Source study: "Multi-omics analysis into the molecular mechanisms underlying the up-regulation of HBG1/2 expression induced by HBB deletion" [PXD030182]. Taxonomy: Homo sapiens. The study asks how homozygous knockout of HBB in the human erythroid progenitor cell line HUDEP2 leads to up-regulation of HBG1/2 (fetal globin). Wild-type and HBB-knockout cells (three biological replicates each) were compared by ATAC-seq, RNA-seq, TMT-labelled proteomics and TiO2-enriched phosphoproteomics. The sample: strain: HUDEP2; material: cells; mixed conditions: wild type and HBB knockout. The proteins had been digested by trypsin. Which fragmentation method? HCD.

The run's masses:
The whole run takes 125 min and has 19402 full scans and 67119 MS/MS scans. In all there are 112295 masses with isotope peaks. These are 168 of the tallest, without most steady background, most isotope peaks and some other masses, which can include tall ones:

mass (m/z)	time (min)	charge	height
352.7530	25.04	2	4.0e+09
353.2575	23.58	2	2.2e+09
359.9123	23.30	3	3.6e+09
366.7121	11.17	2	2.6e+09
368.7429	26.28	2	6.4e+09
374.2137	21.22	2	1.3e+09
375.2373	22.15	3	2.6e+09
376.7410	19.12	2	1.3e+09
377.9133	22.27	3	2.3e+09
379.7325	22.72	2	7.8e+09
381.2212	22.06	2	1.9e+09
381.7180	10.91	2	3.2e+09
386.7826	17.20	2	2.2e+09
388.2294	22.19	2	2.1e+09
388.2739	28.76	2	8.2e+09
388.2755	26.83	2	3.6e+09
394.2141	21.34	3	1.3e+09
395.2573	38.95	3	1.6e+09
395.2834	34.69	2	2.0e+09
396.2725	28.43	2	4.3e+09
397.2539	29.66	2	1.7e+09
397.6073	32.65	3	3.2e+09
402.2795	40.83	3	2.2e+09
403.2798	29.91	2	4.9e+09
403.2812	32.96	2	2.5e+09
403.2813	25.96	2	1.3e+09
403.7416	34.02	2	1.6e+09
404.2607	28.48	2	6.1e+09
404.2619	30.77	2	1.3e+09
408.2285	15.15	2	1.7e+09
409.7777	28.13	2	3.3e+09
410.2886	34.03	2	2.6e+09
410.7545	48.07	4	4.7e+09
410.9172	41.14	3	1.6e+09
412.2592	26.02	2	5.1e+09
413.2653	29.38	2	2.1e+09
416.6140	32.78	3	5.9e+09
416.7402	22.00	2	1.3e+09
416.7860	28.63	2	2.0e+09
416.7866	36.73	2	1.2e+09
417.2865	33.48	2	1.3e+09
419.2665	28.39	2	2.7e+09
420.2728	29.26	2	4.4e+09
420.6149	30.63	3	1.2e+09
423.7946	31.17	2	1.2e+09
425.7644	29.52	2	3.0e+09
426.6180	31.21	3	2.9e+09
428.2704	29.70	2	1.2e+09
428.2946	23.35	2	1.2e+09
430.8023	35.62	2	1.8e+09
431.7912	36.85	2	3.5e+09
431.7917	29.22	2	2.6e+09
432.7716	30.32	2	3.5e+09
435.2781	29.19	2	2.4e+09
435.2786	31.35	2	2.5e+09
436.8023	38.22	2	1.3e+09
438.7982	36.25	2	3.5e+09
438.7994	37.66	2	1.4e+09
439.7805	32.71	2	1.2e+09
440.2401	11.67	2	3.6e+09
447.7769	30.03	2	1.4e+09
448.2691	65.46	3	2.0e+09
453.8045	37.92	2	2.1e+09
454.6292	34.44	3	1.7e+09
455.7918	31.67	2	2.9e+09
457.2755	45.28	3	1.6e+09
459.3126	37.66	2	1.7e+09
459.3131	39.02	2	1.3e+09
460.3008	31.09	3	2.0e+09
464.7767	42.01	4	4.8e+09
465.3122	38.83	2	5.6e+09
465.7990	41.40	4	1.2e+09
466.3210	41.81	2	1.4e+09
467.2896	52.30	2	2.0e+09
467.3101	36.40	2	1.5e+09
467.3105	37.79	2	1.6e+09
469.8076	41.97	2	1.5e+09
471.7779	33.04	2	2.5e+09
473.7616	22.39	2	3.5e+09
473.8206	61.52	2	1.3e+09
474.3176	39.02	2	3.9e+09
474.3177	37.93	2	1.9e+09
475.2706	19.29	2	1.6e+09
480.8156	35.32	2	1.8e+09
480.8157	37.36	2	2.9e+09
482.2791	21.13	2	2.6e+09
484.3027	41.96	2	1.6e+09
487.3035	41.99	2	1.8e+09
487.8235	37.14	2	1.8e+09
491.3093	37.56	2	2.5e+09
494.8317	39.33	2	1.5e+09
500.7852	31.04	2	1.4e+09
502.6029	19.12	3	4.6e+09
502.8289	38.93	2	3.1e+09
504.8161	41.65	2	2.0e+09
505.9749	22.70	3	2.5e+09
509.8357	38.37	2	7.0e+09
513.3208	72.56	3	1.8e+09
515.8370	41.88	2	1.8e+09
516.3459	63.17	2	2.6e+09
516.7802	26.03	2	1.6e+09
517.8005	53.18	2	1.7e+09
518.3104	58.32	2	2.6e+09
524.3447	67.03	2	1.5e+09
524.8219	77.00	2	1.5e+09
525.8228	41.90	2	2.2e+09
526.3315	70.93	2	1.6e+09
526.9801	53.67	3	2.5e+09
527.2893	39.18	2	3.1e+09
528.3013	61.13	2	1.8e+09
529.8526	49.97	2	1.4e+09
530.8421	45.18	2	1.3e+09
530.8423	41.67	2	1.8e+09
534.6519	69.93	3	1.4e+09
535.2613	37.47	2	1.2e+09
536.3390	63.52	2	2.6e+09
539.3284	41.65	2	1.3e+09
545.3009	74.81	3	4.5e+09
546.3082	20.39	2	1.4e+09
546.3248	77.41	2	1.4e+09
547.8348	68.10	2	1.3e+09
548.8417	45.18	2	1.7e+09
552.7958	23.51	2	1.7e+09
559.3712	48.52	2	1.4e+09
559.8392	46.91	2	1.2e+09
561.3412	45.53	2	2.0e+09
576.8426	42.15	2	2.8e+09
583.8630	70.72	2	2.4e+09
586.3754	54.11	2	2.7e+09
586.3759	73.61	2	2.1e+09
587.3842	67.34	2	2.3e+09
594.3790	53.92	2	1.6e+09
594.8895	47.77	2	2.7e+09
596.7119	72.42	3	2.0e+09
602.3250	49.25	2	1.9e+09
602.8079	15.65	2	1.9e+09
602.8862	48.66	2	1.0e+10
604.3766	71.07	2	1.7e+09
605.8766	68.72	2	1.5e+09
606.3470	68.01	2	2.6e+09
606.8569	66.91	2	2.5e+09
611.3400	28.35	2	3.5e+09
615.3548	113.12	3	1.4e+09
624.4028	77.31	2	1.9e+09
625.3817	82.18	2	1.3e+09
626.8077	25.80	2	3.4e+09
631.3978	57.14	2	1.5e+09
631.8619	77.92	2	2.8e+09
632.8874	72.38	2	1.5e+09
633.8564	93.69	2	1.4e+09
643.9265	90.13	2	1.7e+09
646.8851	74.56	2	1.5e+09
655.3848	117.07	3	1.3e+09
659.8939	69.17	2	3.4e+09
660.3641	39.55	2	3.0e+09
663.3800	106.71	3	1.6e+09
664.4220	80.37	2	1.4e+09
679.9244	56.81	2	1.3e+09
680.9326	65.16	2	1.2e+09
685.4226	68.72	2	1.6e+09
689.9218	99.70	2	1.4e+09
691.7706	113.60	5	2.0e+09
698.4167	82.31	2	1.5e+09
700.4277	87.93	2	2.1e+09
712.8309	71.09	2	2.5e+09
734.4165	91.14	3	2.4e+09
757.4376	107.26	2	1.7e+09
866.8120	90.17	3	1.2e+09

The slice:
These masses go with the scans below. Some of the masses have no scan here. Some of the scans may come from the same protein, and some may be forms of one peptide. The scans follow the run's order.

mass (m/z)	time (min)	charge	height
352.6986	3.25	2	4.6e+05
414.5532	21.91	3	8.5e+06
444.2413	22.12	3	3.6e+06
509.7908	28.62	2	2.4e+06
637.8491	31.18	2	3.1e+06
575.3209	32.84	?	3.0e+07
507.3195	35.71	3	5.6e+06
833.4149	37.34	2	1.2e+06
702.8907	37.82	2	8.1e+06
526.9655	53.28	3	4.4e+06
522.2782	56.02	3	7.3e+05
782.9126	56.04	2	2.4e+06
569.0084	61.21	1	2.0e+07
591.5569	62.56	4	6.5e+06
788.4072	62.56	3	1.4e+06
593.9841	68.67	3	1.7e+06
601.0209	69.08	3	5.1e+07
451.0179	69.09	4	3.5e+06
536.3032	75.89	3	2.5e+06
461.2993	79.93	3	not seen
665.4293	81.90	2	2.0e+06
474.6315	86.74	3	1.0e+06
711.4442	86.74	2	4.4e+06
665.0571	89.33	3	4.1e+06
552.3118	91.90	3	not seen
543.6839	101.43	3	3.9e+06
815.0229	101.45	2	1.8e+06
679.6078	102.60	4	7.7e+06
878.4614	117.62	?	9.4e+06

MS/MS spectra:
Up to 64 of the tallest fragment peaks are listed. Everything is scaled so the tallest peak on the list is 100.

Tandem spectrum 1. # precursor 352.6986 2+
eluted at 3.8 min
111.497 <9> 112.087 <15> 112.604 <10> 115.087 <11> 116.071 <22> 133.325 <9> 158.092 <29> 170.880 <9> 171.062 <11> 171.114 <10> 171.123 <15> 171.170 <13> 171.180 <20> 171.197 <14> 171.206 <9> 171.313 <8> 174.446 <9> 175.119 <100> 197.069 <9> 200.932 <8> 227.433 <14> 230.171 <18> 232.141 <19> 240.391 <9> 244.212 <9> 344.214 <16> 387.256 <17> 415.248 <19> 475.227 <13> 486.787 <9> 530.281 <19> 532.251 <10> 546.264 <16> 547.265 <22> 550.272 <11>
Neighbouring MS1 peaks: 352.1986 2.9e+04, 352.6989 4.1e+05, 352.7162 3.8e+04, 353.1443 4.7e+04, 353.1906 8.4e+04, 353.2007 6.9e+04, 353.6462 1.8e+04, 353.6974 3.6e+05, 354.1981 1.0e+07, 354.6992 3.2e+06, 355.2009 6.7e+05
Putative peptide: unknown

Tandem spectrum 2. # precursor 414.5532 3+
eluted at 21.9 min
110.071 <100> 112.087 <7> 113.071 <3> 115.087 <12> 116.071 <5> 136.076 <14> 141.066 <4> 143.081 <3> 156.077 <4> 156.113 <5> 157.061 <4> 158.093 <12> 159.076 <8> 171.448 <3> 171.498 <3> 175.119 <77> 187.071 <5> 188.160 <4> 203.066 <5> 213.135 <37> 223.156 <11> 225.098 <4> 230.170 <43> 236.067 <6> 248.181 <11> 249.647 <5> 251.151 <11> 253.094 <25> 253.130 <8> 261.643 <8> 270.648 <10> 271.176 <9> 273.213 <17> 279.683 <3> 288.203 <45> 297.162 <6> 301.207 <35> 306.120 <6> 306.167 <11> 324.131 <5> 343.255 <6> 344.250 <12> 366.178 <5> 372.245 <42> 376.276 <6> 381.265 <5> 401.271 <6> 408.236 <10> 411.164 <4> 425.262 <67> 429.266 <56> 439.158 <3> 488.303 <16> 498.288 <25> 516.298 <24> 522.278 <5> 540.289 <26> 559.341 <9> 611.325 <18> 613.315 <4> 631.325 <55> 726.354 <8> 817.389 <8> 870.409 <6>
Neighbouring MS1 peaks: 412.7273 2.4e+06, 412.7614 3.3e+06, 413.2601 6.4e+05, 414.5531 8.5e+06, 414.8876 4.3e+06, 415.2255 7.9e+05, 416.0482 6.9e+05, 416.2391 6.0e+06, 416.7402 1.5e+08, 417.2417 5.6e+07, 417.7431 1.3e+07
Putative peptide: [TMT6plex]-AAGSDADHLR (high)
From: Pericentrin (PCNT, O95613)
Ion assignments:
mz,ion
110.071,immonium H
112.087,immonium R-NH3
158.093,y1-NH3+
159.076,int(DA-CO)
175.119,y1+
187.071,int(DA)
203.066,int(SD)
213.135,y3++
223.156,int(HL-CO)
225.098,int(DH-CO)
230.170,whole tag
251.151,int(HL)
253.094,int(DH)
261.643,y4-H2O++
270.648,y4++
271.176,y2-NH3+
273.213,a1+
288.203,y2+
297.162,y5-H2O++
301.207,b1+
306.167,y5++
324.131,int(ADH)
344.250,a2+
366.178,int(DHL)
372.245,b2+
401.271,a3+
408.236,y3-NH3+
425.262,y3+
429.266,b3+
439.158,int(DADH)
488.303,a4+
498.288,b4-H2O+
516.298,b4+
522.278,y4-H2O+
540.289,y4+
611.325,y5+
613.315,b5-H2O+
631.325,b5+
726.354,y6+
817.389,b7+
870.409,y8+

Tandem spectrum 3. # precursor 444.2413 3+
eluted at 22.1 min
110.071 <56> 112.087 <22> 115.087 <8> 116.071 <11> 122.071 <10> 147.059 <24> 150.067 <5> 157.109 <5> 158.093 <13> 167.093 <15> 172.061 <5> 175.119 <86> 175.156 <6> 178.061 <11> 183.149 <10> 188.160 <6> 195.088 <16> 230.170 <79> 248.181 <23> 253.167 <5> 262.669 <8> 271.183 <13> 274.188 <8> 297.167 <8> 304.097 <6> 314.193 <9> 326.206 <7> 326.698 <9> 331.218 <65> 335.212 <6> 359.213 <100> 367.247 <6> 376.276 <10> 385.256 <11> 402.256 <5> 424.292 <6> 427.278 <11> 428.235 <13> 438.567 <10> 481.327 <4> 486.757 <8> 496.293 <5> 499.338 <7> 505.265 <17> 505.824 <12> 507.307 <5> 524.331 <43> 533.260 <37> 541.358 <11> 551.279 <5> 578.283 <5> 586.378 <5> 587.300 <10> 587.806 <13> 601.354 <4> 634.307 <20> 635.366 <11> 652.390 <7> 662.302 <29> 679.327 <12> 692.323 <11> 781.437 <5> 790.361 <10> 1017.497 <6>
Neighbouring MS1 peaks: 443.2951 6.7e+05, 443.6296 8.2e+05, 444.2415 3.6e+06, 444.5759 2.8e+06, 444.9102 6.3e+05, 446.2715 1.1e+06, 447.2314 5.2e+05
Putative peptide: [+229.1629]-EC[+71.0371]EQPIRR (fairly high)
From: Pericentrin (PCNT, O95613)
Ion assignments:
mz,ion
112.087,immonium R-NH3
157.109,y1-H2O+
158.093,y1-NH3+
175.119,y1+
230.170,whole tag
262.669,y4-NH3++
271.183,y4++
304.097,int(C[+71.0371]E)
314.193,y2-NH3+
326.698,y5-NH3++
331.218,y2+
335.212,y5++
359.213,b1+
367.247,int(PIR)
427.278,y3-NH3+
438.567,precursor-NH3+++
486.757,y7++
505.265,a2+
524.331,y4-NH3+
533.260,b2+
541.358,y4+
634.307,a3+
652.390,y5-NH3+
662.302,b3+
781.437,y6-NH3+
790.361,b4+

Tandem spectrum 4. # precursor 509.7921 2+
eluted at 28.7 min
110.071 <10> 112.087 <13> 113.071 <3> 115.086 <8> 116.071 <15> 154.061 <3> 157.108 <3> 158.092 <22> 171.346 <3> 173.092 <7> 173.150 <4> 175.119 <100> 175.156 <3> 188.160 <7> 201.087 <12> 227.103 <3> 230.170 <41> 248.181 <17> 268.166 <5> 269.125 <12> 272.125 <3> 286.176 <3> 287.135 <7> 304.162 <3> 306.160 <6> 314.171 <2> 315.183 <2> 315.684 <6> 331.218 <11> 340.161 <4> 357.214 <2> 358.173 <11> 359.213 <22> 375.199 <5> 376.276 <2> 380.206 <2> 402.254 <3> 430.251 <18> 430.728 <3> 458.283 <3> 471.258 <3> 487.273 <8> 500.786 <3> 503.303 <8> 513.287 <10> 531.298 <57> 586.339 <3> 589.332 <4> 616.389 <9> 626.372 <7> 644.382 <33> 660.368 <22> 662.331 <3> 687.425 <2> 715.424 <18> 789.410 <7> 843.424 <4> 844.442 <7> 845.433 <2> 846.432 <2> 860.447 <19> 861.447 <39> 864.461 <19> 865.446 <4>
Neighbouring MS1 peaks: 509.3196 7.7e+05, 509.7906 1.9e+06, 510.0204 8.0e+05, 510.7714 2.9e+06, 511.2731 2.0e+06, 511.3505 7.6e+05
Putative peptide: [TMT6plex]-EATIAER (fairly high)
From: Pericentrin (PCNT, O95613) (or a close relative)
Ion assignments:
mz,ion
112.087,immonium R-NH3
157.108,y1-H2O+
158.092,y1-NH3+
173.092,int(AT)
175.119,y1+
201.087,int(AE)
230.170,whole tag
268.166,int(ATI-H2O)
286.176,int(ATI)
287.135,y2-NH3+
304.162,y2+
314.171,int(IAE)
331.218,a1+
357.214,int(ATIA)
358.173,y3-NH3+
359.213,b1+
375.199,y3+
402.254,a2+
430.251,b2+
471.258,y4-NH3+
500.786,precursor-H2O++
503.303,a3+
513.287,b3-H2O+
531.298,b3+
589.332,y5+
616.389,a4+
626.372,b4-H2O+
644.382,b4+
660.368,y6+
687.425,a5+
715.424,b5+

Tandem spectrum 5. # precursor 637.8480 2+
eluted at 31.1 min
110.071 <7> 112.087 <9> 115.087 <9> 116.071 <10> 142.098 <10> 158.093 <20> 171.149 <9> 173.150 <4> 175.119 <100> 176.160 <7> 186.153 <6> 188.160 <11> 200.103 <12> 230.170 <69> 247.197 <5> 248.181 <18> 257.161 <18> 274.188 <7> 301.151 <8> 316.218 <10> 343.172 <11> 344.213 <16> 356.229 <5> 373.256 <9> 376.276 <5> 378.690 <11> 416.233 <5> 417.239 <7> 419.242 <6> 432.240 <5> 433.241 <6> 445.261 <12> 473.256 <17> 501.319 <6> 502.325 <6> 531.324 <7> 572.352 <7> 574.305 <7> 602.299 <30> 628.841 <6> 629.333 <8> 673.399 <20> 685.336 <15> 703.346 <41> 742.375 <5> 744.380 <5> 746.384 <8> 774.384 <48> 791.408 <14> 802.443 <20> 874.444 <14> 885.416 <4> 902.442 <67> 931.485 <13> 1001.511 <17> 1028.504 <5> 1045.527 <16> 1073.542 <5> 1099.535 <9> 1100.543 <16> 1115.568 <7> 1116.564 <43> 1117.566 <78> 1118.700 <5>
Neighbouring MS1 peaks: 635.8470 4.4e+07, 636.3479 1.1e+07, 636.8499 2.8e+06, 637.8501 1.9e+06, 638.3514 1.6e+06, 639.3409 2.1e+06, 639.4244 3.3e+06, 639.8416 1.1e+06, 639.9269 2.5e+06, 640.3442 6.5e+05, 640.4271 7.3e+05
Putative peptide: [TMT6plex]-NEETAQVVR (high)
From: Pericentrin (PCNT, O95613)
Ion assignments:
mz,ion
112.087,immonium R-NH3
158.093,y1-NH3+
175.119,y1+
200.103,int(AQ)
230.170,whole tag
257.161,y2-NH3+
274.188,y2+
301.151,int(TAQ)
316.218,a1+
344.213,b1+
356.229,y3-NH3+
373.256,y3+
445.261,a2+
473.256,b2+
501.319,y4+
572.352,y5+
574.305,a3+
602.299,b3+
628.841,precursor-H2O++
629.333,precursor-NH3++
673.399,y6+
685.336,b4-H2O+
703.346,b4+
746.384,a5+
774.384,b5+
802.443,y7+
874.444,a6+
885.416,b6-NH3+
902.442,b6+
931.485,y8+
1001.511,b7+

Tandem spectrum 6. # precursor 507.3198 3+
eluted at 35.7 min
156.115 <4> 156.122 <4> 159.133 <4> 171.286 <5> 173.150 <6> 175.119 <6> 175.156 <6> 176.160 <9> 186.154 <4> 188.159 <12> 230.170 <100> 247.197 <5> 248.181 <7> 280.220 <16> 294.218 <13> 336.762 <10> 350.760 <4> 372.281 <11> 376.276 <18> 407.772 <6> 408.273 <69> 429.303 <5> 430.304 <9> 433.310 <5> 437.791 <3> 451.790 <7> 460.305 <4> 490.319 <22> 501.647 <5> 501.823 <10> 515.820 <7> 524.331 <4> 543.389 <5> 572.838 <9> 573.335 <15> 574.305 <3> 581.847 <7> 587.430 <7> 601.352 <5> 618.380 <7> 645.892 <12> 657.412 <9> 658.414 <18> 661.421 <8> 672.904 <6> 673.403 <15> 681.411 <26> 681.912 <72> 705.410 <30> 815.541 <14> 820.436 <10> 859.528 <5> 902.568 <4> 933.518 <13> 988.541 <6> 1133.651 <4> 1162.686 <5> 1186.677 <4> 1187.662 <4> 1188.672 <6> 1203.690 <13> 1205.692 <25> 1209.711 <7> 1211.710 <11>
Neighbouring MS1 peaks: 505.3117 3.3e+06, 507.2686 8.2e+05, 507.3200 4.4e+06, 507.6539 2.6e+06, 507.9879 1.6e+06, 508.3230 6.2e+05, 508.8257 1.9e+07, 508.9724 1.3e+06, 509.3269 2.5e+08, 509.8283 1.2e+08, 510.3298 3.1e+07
Putative peptide: [TMT6plex]-K[TMT6plex]LDSQNK[TMT6plex] (high)
From: Autophagy-related protein 2 homolog B (ATG2B, Q96BY7)
Ion assignments:
mz,ion
230.170,whole tag
294.218,b1++
350.760,b2++
376.276,y1+
408.273,b3++
451.790,b4++
490.319,y2+
501.647,precursor-NH3+++
515.820,b5++
572.838,b6++
587.430,b1+
601.352,y3-NH3+
618.380,y3+
705.410,y4+
815.541,b3+
820.436,y5+
902.568,b4+
933.518,y6+

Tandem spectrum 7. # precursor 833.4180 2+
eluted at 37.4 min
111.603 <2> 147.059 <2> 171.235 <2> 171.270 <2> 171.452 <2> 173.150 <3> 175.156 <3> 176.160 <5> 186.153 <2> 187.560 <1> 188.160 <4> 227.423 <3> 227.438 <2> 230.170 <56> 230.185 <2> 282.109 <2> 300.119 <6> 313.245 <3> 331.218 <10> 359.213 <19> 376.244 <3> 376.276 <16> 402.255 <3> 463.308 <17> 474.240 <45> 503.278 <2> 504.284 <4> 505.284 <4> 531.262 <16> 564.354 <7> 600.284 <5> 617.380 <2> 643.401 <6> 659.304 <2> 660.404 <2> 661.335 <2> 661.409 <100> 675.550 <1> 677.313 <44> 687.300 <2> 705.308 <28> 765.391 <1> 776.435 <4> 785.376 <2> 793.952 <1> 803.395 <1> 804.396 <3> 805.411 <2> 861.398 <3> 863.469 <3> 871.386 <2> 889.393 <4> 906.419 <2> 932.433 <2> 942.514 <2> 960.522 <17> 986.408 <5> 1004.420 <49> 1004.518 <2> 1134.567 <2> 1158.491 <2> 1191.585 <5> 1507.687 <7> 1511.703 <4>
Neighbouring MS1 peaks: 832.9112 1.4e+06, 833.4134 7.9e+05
Putative peptide: [+229.1629]-EDGC[+71.0371]PSDPTSK[+229.1629] selected as M+1 (fairly high)
From: Zinc finger protein 131 (ZNF131, P52739)
Ion assignments:
mz,ion
230.170,whole tag
282.109,int(PSD-H2O)
300.119,int(PSD)
331.218,a1+
359.213,b1+
376.276,y1+
463.308,y2+
474.240,b2+
531.262,b3+
564.354,y3+
643.401,y4-H2O+
661.409,y4+
677.313,a4+
687.300,b4-H2O+
705.308,b4+
776.435,y5+
861.398,a6+
863.469,y6+
871.386,b6-H2O+
889.393,b6+
942.514,y7-H2O+
960.522,y7+
986.408,b7-H2O+
1004.420,b7+
1134.567,y8+
1191.585,y9+

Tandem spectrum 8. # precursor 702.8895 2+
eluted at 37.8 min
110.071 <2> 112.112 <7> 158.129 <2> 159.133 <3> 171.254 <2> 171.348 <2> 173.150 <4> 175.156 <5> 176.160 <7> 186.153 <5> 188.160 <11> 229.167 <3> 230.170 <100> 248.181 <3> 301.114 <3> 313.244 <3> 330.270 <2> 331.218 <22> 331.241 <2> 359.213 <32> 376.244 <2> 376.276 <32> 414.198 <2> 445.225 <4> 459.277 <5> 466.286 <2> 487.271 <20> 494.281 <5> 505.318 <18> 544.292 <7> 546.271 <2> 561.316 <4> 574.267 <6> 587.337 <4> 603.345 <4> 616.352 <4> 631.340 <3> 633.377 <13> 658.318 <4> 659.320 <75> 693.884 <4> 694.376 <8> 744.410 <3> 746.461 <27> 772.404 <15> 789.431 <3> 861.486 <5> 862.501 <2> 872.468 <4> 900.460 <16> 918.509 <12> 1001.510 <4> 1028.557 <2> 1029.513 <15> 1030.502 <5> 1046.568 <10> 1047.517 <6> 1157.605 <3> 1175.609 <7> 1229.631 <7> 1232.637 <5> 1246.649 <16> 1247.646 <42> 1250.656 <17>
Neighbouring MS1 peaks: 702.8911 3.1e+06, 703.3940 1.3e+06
Putative peptide: [TMT6plex]-EQGDLQEK[TMT6plex] (high)
From: Pericentrin (PCNT, O95613)
Ion assignments:
mz,ion
230.170,whole tag
301.114,int(QGD)
331.218,a1+
359.213,b1+
376.276,y1+
414.198,int(QGDL)
459.277,a2+
487.271,b2+
505.318,y2+
544.292,b3+
616.352,y3-NH3+
633.377,y3+
659.320,b4+
693.884,precursor-H2O++
694.376,precursor-NH3++
744.410,a5+
746.461,y4+
772.404,b5+
861.486,y5+
872.468,a6+
900.460,b6+
918.509,y6+
1001.510,a7+
1028.557,y7-H2O+
1029.513,b7+
1046.568,y7+

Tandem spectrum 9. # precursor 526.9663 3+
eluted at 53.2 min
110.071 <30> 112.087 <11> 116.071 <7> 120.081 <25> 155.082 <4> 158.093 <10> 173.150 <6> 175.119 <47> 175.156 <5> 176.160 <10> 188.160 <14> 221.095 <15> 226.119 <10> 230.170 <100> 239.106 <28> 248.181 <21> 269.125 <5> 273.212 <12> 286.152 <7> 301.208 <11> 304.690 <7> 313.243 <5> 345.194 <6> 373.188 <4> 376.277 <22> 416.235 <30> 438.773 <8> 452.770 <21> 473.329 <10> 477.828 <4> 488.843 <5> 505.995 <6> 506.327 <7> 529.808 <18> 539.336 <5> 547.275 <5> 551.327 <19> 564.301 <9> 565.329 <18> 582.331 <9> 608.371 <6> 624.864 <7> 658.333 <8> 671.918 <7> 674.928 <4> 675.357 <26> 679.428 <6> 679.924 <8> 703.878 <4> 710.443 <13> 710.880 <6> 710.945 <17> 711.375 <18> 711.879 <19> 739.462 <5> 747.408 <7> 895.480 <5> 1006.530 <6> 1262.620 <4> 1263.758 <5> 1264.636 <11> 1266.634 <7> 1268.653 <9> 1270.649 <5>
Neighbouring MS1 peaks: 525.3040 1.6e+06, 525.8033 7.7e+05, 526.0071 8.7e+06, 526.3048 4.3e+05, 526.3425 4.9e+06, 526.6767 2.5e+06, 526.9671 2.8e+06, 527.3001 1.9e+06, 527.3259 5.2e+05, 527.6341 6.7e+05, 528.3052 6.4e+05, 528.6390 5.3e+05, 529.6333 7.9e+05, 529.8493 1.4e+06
Putative peptide: [TMT6plex]-ADMK[TMT6plex]PGAFQR (high)
From: Autophagy-related protein 2 homolog B (ATG2B, Q96BY7)
Ion assignments:
mz,ion
112.087,immonium R-NH3
120.081,immonium F
158.093,y1-NH3+
175.119,y1+
226.119,int(PGA)
230.170,whole tag
273.212,a1+
286.152,y2-NH3+
301.208,b1+
373.188,int(PGAF)
416.235,b2+
452.770,b4++
529.808,b6++
547.275,b3+
565.329,b7++
582.331,y8++
658.333,y6-NH3+
675.357,y6+

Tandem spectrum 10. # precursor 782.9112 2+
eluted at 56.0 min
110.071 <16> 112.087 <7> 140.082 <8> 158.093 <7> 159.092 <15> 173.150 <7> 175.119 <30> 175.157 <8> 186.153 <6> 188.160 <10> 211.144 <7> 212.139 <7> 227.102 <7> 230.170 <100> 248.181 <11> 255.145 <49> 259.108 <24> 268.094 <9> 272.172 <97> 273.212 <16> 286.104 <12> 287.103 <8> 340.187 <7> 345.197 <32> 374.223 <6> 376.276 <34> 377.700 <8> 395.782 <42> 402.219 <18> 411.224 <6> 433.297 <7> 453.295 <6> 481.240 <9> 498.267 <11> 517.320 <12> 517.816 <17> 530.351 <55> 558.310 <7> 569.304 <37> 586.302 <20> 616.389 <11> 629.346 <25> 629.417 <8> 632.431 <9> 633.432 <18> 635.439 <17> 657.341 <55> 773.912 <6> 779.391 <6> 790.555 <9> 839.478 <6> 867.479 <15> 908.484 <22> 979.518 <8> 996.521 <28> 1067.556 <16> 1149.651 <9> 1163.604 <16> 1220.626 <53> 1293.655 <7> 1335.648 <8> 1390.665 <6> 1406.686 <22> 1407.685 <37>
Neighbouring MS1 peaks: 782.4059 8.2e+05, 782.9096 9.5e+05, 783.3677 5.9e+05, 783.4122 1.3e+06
Putative peptide: [TMT6plex]-DGPSAPLEAPEPR (high)
From: Mitogen-activated protein kinase 7 (MAPK7, Q13164)
Ion assignments:
mz,ion
112.087,immonium R-NH3
158.093,y1-NH3+
175.119,y1+
211.144,int(PL)
227.102,int(PE)
230.170,whole tag
255.145,y2-NH3+
272.172,y2+
340.187,int(PLE)
345.197,b1+
374.223,a2+
402.219,b2+
411.224,int(APLE)
481.240,y4-NH3+
498.267,y4+
558.310,a4+
569.304,y5+
586.302,b4+
629.346,a5+
657.341,b5+
773.912,precursor-H2O++
839.478,a7+
867.479,b7+
908.484,y8+
979.518,y9+
996.521,b8+
1067.556,b9+
1163.604,y11+
1220.626,y12+
1293.655,b11+

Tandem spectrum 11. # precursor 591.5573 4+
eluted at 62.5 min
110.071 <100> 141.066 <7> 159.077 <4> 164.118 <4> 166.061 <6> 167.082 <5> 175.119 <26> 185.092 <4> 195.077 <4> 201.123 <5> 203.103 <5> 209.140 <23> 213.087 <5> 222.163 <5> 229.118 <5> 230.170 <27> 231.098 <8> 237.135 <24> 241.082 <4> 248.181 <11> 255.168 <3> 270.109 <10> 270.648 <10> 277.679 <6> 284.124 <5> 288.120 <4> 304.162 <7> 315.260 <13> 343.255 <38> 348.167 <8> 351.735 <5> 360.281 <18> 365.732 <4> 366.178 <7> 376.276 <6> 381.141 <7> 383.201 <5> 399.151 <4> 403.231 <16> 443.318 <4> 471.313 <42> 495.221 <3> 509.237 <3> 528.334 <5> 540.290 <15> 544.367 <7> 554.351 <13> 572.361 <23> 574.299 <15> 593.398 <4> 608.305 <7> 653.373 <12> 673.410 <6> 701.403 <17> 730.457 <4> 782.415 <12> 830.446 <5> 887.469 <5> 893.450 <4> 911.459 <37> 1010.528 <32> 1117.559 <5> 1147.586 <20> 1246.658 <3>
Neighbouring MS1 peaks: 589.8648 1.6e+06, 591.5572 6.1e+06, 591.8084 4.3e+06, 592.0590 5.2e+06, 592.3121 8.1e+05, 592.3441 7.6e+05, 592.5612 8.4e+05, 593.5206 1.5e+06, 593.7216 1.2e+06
Putative peptide: [TMT6plex]-IQTEEGTEVHVEELHVER (high)
From: Zinc finger protein 131 (ZNF131, P52739)
Ion assignments:
mz,ion
110.071,immonium H
141.066,int(GT-H2O)
159.077,int(GT)
175.119,y1+
201.123,int(EV-CO)
203.103,int(TE-CO)
209.140,int(VH-CO)
213.087,int(TE-H2O)
229.118,int(EV)
230.170,whole tag
231.098,int(TE)
237.135,int(VH)
270.109,int(EGT-H2O)
270.648,y4++
288.120,int(EGT)
304.162,y2+
315.260,a1+
343.255,b1+
348.167,int(EVH-H2O)
366.178,int(EVH)
383.201,y9+++
403.231,y3+
443.318,a2+
471.313,b2+
495.221,int(HVEE)
509.237,int(EELH)
540.290,y4+
544.367,a3+
554.351,b3-H2O+
572.361,b3+
574.299,y9++
653.373,y5+
673.410,a4+
701.403,b4+
782.415,y6+
830.446,b5+
887.469,b6+
893.450,y7-H2O+
911.459,y7+
1010.528,y8+
1117.559,b8+
1147.586,y9+
1246.658,y10+

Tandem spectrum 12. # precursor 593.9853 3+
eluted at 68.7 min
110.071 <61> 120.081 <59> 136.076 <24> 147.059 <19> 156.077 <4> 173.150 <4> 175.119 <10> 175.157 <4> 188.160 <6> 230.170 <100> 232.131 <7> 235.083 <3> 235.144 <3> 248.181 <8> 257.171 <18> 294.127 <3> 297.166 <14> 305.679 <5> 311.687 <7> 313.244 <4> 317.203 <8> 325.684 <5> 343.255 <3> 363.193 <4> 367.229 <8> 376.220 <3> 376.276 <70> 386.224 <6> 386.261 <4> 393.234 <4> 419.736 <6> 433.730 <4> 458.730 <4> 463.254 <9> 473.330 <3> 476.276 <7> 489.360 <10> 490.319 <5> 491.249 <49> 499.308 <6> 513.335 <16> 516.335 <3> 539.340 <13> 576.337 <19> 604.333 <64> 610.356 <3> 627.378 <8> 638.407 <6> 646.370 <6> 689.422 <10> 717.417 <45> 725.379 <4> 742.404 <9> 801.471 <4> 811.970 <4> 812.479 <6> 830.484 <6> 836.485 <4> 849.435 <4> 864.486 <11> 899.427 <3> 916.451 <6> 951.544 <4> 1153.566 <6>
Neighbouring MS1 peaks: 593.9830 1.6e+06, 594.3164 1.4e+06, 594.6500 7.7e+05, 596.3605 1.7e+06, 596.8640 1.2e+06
Putative peptide: [+229.1629]-SC[+71.0371]LLFC[+71.0371]DNHK[+229.1629] (fairly high)
From: Enhancer of mRNA-decapping protein 4 (EDC4, Q6P2E9)
Ion assignments:
mz,ion
110.071,immonium H
120.081,immonium F
230.170,whole tag
257.171,y2++
305.679,y3-NH3++
317.203,b1+
363.193,y4-NH3++
376.276,y1+
458.730,y5++
463.254,a2+
491.249,b2+
513.335,y2+
576.337,a3+
604.333,b3+
610.356,y3-NH3+
627.378,y3+
689.422,a4+
717.417,b4+
725.379,y4-NH3+
742.404,y4+
836.485,a5+
864.486,b5+
899.427,y5-NH3+
916.451,y5+
1153.566,b7+

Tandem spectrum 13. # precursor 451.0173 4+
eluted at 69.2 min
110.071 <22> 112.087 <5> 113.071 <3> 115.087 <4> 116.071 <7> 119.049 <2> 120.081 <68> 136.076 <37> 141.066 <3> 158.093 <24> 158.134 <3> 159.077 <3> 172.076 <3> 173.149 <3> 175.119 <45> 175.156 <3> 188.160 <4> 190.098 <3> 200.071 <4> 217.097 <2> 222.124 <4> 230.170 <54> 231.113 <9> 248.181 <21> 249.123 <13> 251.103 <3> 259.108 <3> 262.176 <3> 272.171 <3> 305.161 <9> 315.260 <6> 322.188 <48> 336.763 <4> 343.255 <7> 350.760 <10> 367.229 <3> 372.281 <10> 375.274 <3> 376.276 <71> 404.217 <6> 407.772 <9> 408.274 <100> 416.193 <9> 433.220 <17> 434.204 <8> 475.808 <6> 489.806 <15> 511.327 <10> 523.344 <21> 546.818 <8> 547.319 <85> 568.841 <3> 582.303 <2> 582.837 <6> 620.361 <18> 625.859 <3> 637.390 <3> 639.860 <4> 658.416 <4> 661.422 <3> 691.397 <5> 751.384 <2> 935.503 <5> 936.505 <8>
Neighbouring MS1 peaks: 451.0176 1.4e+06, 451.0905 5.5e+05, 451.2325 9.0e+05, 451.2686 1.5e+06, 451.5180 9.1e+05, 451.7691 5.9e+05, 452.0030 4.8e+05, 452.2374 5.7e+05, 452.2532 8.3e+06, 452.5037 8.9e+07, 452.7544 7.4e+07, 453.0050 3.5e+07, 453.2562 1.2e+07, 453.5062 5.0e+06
Putative peptide: [TMT6plex]-IK[TMT6plex]DYDANFK[TMT6plex] (high)
From: Large ribosomal subunit protein mL45 (MRPL45, Q9BRJ2)
Ion assignments:
mz,ion
120.081,immonium F
136.076,immonium Y
230.170,whole tag
262.176,y2++
315.260,a1+
343.255,b1+
350.760,b2++
376.276,y1+
408.274,b3++
489.806,b4++
523.344,y2+
547.319,b5++
582.837,b6++
620.361,y3-NH3+
637.390,y3+
639.860,b7++
691.397,y4-NH3+
751.384,int(K[TMT6plex]DYD)

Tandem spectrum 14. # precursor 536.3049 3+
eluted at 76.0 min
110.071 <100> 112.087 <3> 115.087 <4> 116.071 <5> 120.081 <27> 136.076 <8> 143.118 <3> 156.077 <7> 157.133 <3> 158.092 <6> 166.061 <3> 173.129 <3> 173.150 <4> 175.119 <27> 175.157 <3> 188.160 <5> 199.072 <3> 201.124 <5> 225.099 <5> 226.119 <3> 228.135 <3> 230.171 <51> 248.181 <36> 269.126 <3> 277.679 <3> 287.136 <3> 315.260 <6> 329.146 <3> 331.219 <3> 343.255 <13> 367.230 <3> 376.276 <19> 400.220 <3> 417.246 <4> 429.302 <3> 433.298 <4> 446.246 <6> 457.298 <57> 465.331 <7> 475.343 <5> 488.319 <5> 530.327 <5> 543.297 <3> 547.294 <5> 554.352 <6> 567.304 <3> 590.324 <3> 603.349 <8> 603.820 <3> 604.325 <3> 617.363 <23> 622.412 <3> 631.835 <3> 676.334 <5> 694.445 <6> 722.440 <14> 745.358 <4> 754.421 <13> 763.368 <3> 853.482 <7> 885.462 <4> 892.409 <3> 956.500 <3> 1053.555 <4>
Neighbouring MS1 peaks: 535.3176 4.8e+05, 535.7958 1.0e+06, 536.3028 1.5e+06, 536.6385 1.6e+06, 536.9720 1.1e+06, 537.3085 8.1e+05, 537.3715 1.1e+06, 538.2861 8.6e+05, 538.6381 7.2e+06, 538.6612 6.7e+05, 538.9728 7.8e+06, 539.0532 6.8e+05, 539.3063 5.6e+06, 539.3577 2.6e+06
Putative peptide: [TMT6plex]-INPPAMHSILER (high)
From: Autophagy-related protein 2 homolog B (ATG2B, Q96BY7)
Ion assignments:
mz,ion
110.071,immonium H
112.087,immonium R-NH3
158.092,y1-NH3+
173.129,int(SI-CO)
175.119,y1+
201.124,int(SI)
225.099,int(HS)
230.171,whole tag
287.136,y2-NH3+
315.260,a1+
343.255,b1+
400.220,y3-NH3+
417.246,y3+
429.302,a2+
457.298,b2+
530.327,y4+
554.352,b3+
617.363,y5+
694.445,a5+
722.440,b5+
754.421,y6+
853.482,b6+
885.462,y7+
956.500,y8+
1053.555,y9+

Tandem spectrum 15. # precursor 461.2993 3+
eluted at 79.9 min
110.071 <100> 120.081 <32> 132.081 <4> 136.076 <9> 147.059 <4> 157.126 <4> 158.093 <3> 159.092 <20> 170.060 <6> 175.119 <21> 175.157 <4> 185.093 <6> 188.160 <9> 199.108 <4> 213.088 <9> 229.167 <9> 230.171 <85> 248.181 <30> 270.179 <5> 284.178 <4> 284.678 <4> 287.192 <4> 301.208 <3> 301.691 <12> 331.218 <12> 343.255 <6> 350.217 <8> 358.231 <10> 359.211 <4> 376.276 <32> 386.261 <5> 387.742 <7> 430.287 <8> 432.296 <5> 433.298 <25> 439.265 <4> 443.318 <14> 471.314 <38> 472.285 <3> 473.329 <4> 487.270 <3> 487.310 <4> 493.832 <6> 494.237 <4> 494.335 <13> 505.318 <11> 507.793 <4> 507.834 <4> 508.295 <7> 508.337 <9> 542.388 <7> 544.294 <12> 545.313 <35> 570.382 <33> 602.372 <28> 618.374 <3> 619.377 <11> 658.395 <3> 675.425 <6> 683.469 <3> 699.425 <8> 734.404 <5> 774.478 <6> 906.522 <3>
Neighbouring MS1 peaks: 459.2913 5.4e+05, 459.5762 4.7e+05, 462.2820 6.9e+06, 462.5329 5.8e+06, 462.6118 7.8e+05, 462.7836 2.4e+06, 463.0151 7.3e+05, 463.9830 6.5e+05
Putative peptide: [TMT6plex]-AGLVIPPEK[TMT6plex] (high)
From: Large ribosomal subunit protein mL45 (MRPL45, Q9BRJ2)
Ion assignments:
mz,ion
230.171,whole tag
301.208,b1+
301.691,y3++
350.217,y4++
358.231,b2+
376.276,y1+
443.318,a3+
471.314,b3+
487.310,y2-H2O+
505.318,y2+
542.388,a4+
570.382,b4+
602.372,y3+
683.469,b5+
699.425,y4+
Looks chimeric with: [TMT6plex]-TVDLK[TMT6plex]PDWGK[TMT6plex], charge 4, m/z 462.28; its peaks: b2+ 430.287, y2+ 433.298, b3+ 545.313, y3+ 619.377, b4+ 658.395, y4+ 734.404

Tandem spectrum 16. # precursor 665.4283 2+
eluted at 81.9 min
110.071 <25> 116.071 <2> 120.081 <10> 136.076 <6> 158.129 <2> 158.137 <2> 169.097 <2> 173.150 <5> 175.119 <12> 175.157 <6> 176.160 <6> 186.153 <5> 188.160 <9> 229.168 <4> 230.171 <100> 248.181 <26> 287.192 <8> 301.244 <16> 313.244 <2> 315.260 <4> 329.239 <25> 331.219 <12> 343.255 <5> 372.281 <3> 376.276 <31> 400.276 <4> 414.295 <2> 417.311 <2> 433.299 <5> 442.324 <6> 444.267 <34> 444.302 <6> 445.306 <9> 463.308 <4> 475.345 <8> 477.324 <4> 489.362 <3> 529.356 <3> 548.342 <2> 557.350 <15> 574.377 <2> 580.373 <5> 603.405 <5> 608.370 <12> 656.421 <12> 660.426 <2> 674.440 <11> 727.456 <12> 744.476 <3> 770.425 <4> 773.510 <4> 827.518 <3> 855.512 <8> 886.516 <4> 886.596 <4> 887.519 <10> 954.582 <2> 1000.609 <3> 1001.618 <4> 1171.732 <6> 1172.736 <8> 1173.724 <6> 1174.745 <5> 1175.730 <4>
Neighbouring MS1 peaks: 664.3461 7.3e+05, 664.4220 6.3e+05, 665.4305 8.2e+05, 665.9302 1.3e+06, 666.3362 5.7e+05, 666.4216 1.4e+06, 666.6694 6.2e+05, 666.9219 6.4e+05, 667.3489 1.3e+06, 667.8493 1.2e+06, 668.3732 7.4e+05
Putative peptide: [TMT6plex]-VDLVAQVK[TMT6plex] (high)
From: Pericentrin (PCNT, O95613)
Ion assignments:
mz,ion
230.171,whole tag
301.244,a1+
329.239,b1+
376.276,y1+
444.267,b2+
475.345,y2+
529.356,a3+
557.350,b3+
603.405,y3+
656.421,b4+
674.440,y4+
727.456,b5+
773.510,y5+
827.518,a6+
855.512,b6+
886.596,y6+
954.582,b7+
1001.618,y7+

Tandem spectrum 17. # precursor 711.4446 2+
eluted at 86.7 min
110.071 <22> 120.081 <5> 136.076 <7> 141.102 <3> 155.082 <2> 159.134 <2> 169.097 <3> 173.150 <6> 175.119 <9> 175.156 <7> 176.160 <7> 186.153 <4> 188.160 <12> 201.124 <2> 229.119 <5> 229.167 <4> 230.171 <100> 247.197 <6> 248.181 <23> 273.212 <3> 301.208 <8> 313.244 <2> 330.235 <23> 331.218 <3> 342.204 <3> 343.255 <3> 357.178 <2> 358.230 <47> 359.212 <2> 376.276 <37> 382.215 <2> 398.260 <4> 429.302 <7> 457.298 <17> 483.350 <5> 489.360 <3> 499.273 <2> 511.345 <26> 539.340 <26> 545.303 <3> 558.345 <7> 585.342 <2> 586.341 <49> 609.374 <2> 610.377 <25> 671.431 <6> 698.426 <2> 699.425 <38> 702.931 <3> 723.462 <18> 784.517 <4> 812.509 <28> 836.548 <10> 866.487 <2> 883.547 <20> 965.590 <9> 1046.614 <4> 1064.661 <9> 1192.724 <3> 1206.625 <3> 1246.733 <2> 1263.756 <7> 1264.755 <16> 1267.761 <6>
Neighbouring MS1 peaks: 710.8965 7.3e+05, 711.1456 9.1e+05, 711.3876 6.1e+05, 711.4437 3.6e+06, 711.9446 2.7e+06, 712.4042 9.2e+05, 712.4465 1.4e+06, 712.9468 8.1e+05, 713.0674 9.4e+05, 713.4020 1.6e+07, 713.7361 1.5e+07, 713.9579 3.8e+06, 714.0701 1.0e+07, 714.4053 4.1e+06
Putative peptide: [TMT6plex]-QVELLAYK[TMT6plex] (high)
From: Pericentrin (PCNT, O95613)
Ion assignments:
mz,ion
136.076,immonium Y
201.124,int(VE-CO)
229.119,int(VE)
230.171,whole tag
330.235,a1+
342.204,int(VEL)
358.230,b1+
376.276,y1+
429.302,a2+
457.298,b2+
539.340,y2+
558.345,a3+
586.341,b3+
610.377,y3+
671.431,a4+
699.425,b4+
702.931,precursor-NH3++
723.462,y4+
784.517,a5+
812.509,b5+
836.548,y5+
883.547,b6+
965.590,y6+
1046.614,b7+
1064.661,y7+

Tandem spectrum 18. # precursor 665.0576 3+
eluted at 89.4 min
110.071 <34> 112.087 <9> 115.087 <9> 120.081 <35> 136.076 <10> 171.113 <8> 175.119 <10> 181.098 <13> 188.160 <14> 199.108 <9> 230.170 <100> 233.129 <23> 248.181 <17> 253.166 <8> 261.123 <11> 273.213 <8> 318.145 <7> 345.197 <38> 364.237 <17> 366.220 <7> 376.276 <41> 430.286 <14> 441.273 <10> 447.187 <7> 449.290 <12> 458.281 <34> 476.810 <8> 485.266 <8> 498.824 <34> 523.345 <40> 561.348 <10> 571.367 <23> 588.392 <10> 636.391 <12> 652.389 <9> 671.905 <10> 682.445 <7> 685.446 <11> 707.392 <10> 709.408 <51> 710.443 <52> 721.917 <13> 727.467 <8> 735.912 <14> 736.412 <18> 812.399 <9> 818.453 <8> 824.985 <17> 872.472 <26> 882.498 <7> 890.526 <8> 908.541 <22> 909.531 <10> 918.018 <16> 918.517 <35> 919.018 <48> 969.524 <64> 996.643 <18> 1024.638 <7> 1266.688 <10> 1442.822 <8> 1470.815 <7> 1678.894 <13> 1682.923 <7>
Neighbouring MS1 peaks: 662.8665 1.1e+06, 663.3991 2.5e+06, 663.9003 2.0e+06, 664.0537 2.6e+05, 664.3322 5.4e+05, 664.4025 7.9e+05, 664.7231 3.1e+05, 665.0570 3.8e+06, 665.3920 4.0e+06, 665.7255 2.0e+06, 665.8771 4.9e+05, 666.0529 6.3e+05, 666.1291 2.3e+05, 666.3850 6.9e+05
Putative peptide: [TMT6plex]-DILRPTVPYGEFK[TMT6plex] (high)
From: Mitogen-activated protein kinase 7 (MAPK7, Q13164)
Ion assignments:
mz,ion
112.087,immonium R-NH3
120.081,immonium F
136.076,immonium Y
171.113,int(PT-CO)
181.098,int(PT-H2O)
199.108,int(PT)
230.170,whole tag
233.129,int(PY-CO)
261.123,int(PY)
318.145,int(PYG)
345.197,b1+
364.237,b4++
376.276,y1+
430.286,a2+
447.187,int(PYGE)
458.281,b2+
485.266,y6++
523.345,y2+
561.348,b8++
571.367,b3+
652.389,y3+
709.408,y4+
710.443,b4-NH3+
727.467,b4+
735.912,b11++
736.412,b11++ isotope
824.985,y12++
872.472,y5+
908.541,b6-NH3+
969.524,y6+
996.643,a7+
1024.638,b7+
1266.688,y9+
1442.822,a11+
1470.815,b11+

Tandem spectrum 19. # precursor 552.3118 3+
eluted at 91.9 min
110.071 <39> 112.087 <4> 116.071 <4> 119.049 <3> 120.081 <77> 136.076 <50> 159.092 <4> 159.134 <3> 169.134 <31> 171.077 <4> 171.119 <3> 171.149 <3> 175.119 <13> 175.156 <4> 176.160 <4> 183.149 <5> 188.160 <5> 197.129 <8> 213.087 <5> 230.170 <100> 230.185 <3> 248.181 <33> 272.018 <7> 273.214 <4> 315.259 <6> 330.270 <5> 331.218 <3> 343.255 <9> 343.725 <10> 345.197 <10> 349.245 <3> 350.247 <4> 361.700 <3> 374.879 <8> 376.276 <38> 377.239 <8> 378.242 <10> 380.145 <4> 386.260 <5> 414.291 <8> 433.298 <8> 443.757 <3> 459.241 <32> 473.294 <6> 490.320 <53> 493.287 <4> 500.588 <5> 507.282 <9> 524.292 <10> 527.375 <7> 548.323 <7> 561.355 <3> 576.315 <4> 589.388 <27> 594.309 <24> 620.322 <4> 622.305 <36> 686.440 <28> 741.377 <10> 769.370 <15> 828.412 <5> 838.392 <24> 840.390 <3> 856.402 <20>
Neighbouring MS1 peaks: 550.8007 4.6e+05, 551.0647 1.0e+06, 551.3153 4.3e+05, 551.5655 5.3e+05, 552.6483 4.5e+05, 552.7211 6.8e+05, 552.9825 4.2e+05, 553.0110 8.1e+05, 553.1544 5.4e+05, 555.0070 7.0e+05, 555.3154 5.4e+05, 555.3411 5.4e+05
Putative peptide: [TMT6plex]-DNYFSLPVNK[TMT6plex] (high)
From: Autophagy-related protein 2 homolog B (ATG2B, Q96BY7)
Ion assignments:
mz,ion
120.081,immonium F
136.076,immonium Y
169.134,int(PV-CO)
197.129,int(PV)
230.170,whole tag
343.725,y4++
345.197,b1+
376.276,y1+
459.241,b2+
473.294,y2-NH3+
490.320,y2+
589.388,y3+
594.309,a3+
622.305,b3+
686.440,y4+
741.377,a4+
769.370,b4+
828.412,a5+
838.392,b5-H2O+
856.402,b5+

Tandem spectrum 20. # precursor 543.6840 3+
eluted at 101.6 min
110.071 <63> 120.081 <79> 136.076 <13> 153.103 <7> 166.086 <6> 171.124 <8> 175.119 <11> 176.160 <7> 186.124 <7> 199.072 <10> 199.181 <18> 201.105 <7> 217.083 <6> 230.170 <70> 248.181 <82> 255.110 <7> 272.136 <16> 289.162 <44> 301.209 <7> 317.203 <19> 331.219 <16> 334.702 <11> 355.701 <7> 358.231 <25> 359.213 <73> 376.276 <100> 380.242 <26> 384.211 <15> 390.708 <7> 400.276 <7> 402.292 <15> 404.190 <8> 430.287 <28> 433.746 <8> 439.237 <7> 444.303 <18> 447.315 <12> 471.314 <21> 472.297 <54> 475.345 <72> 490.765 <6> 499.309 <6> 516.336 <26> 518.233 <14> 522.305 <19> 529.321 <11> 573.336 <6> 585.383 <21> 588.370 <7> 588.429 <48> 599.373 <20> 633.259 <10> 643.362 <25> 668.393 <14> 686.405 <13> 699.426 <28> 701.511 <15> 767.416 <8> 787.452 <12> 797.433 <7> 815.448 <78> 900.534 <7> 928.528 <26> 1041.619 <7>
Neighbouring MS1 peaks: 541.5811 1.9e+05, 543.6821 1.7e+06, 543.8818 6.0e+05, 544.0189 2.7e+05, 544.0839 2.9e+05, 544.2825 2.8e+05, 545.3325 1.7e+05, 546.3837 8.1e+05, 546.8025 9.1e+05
Putative peptide: [TMT6plex]-QLQSELLLVK[TMT6plex] (high)
From: Pericentrin (PCNT, O95613)
Ion assignments:
mz,ion
230.170,whole tag
358.231,b1+
376.276,y1+
471.314,b2+
475.345,y2+
588.429,y3+
599.373,b3+
668.393,b4-H2O+
686.405,b4+
701.511,y4+
787.452,a5+
797.433,b5-H2O+
815.448,b5+
900.534,a6+
928.528,b6+
1041.619,b7+

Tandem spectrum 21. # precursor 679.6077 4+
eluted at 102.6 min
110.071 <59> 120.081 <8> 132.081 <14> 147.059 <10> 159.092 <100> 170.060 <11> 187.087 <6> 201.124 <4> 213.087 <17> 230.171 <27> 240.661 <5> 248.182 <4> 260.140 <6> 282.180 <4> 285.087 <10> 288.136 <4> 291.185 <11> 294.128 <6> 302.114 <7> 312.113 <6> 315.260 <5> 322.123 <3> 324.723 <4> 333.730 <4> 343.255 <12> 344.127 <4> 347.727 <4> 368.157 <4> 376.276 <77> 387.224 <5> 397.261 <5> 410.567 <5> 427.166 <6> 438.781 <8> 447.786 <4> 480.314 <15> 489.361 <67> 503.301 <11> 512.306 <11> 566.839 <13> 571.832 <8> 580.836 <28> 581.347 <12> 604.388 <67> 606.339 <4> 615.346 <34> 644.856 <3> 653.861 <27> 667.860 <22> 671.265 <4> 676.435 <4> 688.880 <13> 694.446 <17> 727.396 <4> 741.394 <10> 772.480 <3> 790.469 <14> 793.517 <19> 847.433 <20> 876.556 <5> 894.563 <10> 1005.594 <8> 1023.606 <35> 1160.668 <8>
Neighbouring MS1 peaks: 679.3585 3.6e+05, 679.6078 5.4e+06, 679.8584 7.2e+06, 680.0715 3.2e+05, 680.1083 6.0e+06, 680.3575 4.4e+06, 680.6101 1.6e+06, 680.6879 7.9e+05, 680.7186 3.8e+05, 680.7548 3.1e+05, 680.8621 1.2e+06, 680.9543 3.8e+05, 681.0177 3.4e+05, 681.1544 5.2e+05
Putative peptide: [+229.1629]-LHTLVTEHC[+71.0371]FPDMTWDIK[+229.1629] (fairly high)
From: Large ribosomal subunit protein mL45 (MRPL45, Q9BRJ2)
Ion assignments:
mz,ion
110.071,immonium H
120.081,immonium F
159.092,immonium W
201.124,int(VT)
213.087,int(PD)
230.171,whole tag
240.661,b2++
260.140,int(TW-CO)
282.180,b3-H2O++
288.136,int(TW)
291.185,b3++
294.128,int(C[+71.0371]F-CO)
302.114,int(WD)
312.113,int(HC[+71.0371])
315.260,a1+
322.123,int(C[+71.0371]F)
343.255,b1+
344.127,int(PDM)
347.727,b4++
368.157,int(TEH)
376.276,y1+
387.224,y4-NH3++
397.261,b5++
438.781,b6-H2O++
447.786,b6++
480.314,b2+
489.361,y2+
503.301,b7-H2O++
512.306,b7++
571.832,b8-H2O++
580.836,b8++
604.388,y3+
667.860,b9++
676.435,b4-H2O+
694.446,b4+
741.394,b10++
790.469,y4+
793.517,b5+
847.433,b12++
876.556,b6-H2O+
894.563,b6+
1005.594,b7-H2O+
1023.606,b7+
1160.668,b8+

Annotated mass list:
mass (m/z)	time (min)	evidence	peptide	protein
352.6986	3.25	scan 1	not assigned	-
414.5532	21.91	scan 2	[TMT6plex]-AAGSDADHLR	PCNT
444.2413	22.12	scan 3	[+229.1629]-EC[+71.0371]EQPIRR	PCNT
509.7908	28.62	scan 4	[TMT6plex]-EATIAER	PCNT (or a close relative)
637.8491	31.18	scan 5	[TMT6plex]-NEETAQVVR	PCNT
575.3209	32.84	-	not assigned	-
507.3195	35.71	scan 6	[TMT6plex]-K[TMT6plex]LDSQNK[TMT6plex]	ATG2B
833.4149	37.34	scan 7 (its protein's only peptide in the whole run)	[+229.1629]-EDGC[+71.0371]PSDPTSK[+229.1629] selected as M+1	ZNF131 (rests on one peptide)
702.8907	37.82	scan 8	[TMT6plex]-EQGDLQEK[TMT6plex]	PCNT
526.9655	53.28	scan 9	[TMT6plex]-ADMK[TMT6plex]PGAFQR	ATG2B
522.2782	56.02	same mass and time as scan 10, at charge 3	[TMT6plex]-DGPSAPLEAPEPR	MAPK7
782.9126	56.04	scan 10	[TMT6plex]-DGPSAPLEAPEPR	MAPK7
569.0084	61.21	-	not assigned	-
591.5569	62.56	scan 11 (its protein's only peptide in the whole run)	[TMT6plex]-IQTEEGTEVHVEELHVER	ZNF131 (rests on one peptide)
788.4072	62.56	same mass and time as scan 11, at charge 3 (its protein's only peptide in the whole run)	[TMT6plex]-IQTEEGTEVHVEELHVER	ZNF131 (rests on one peptide)
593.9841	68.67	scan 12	[+229.1629]-SC[+71.0371]LLFC[+71.0371]DNHK[+229.1629]	EDC4
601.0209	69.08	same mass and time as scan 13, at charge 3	[TMT6plex]-IK[TMT6plex]DYDANFK[TMT6plex]	MRPL45
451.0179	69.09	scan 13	[TMT6plex]-IK[TMT6plex]DYDANFK[TMT6plex]	MRPL45
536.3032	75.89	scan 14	[TMT6plex]-INPPAMHSILER	ATG2B
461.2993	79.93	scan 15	[TMT6plex]-AGLVIPPEK[TMT6plex]	MRPL45
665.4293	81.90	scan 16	[TMT6plex]-VDLVAQVK[TMT6plex]	PCNT
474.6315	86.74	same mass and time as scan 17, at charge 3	[TMT6plex]-QVELLAYK[TMT6plex]	PCNT
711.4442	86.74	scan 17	[TMT6plex]-QVELLAYK[TMT6plex]	PCNT
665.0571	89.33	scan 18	[TMT6plex]-DILRPTVPYGEFK[TMT6plex]	MAPK7
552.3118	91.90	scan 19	[TMT6plex]-DNYFSLPVNK[TMT6plex]	ATG2B
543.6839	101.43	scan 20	[TMT6plex]-QLQSELLLVK[TMT6plex]	PCNT
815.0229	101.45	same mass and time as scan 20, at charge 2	[TMT6plex]-QLQSELLLVK[TMT6plex]	PCNT
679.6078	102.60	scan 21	[+229.1629]-LHTLVTEHC[+71.0371]FPDMTWDIK[+229.1629]	MRPL45
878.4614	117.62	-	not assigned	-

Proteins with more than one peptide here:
- Scans 2, 3, 4, 5, 8, 16, 17 and 20: 8 peptides of Pericentrin (PCNT, O95613). These scans cover residues 1251-1258, 1299-1307, 1867-1873, 2029-2038, 2064-2071, 2497-2504, 2563-2570 and 2960-2969 of its 3336 residues. 1 of the peptides could also come from a close relative.
- Scans 6, 9, 14 and 19: 4 peptides of Autophagy-related protein 2 homolog B (ATG2B, Q96BY7). These scans cover residues 852-863, 1040-1046, 1375-1384 and 1522-1531 of its 2078 residues.
- Scans 7 and 11: 2 peptides of Zinc finger protein 131 (ZNF131, P52739). These scans cover residues 232-242 and 530-547 of its 623 residues.
- Scans 10 and 18: 2 peptides of Mitogen-activated protein kinase 7 (MAPK7, Q13164). These scans cover residues 119-131 and 493-505 of its 816 residues.
- Scans 13, 15 and 21: 3 peptides of Large ribosomal subunit protein mL45 (MRPL45, Q9BRJ2). These scans cover residues 63-71, 125-133 and 160-177 of its 306 residues.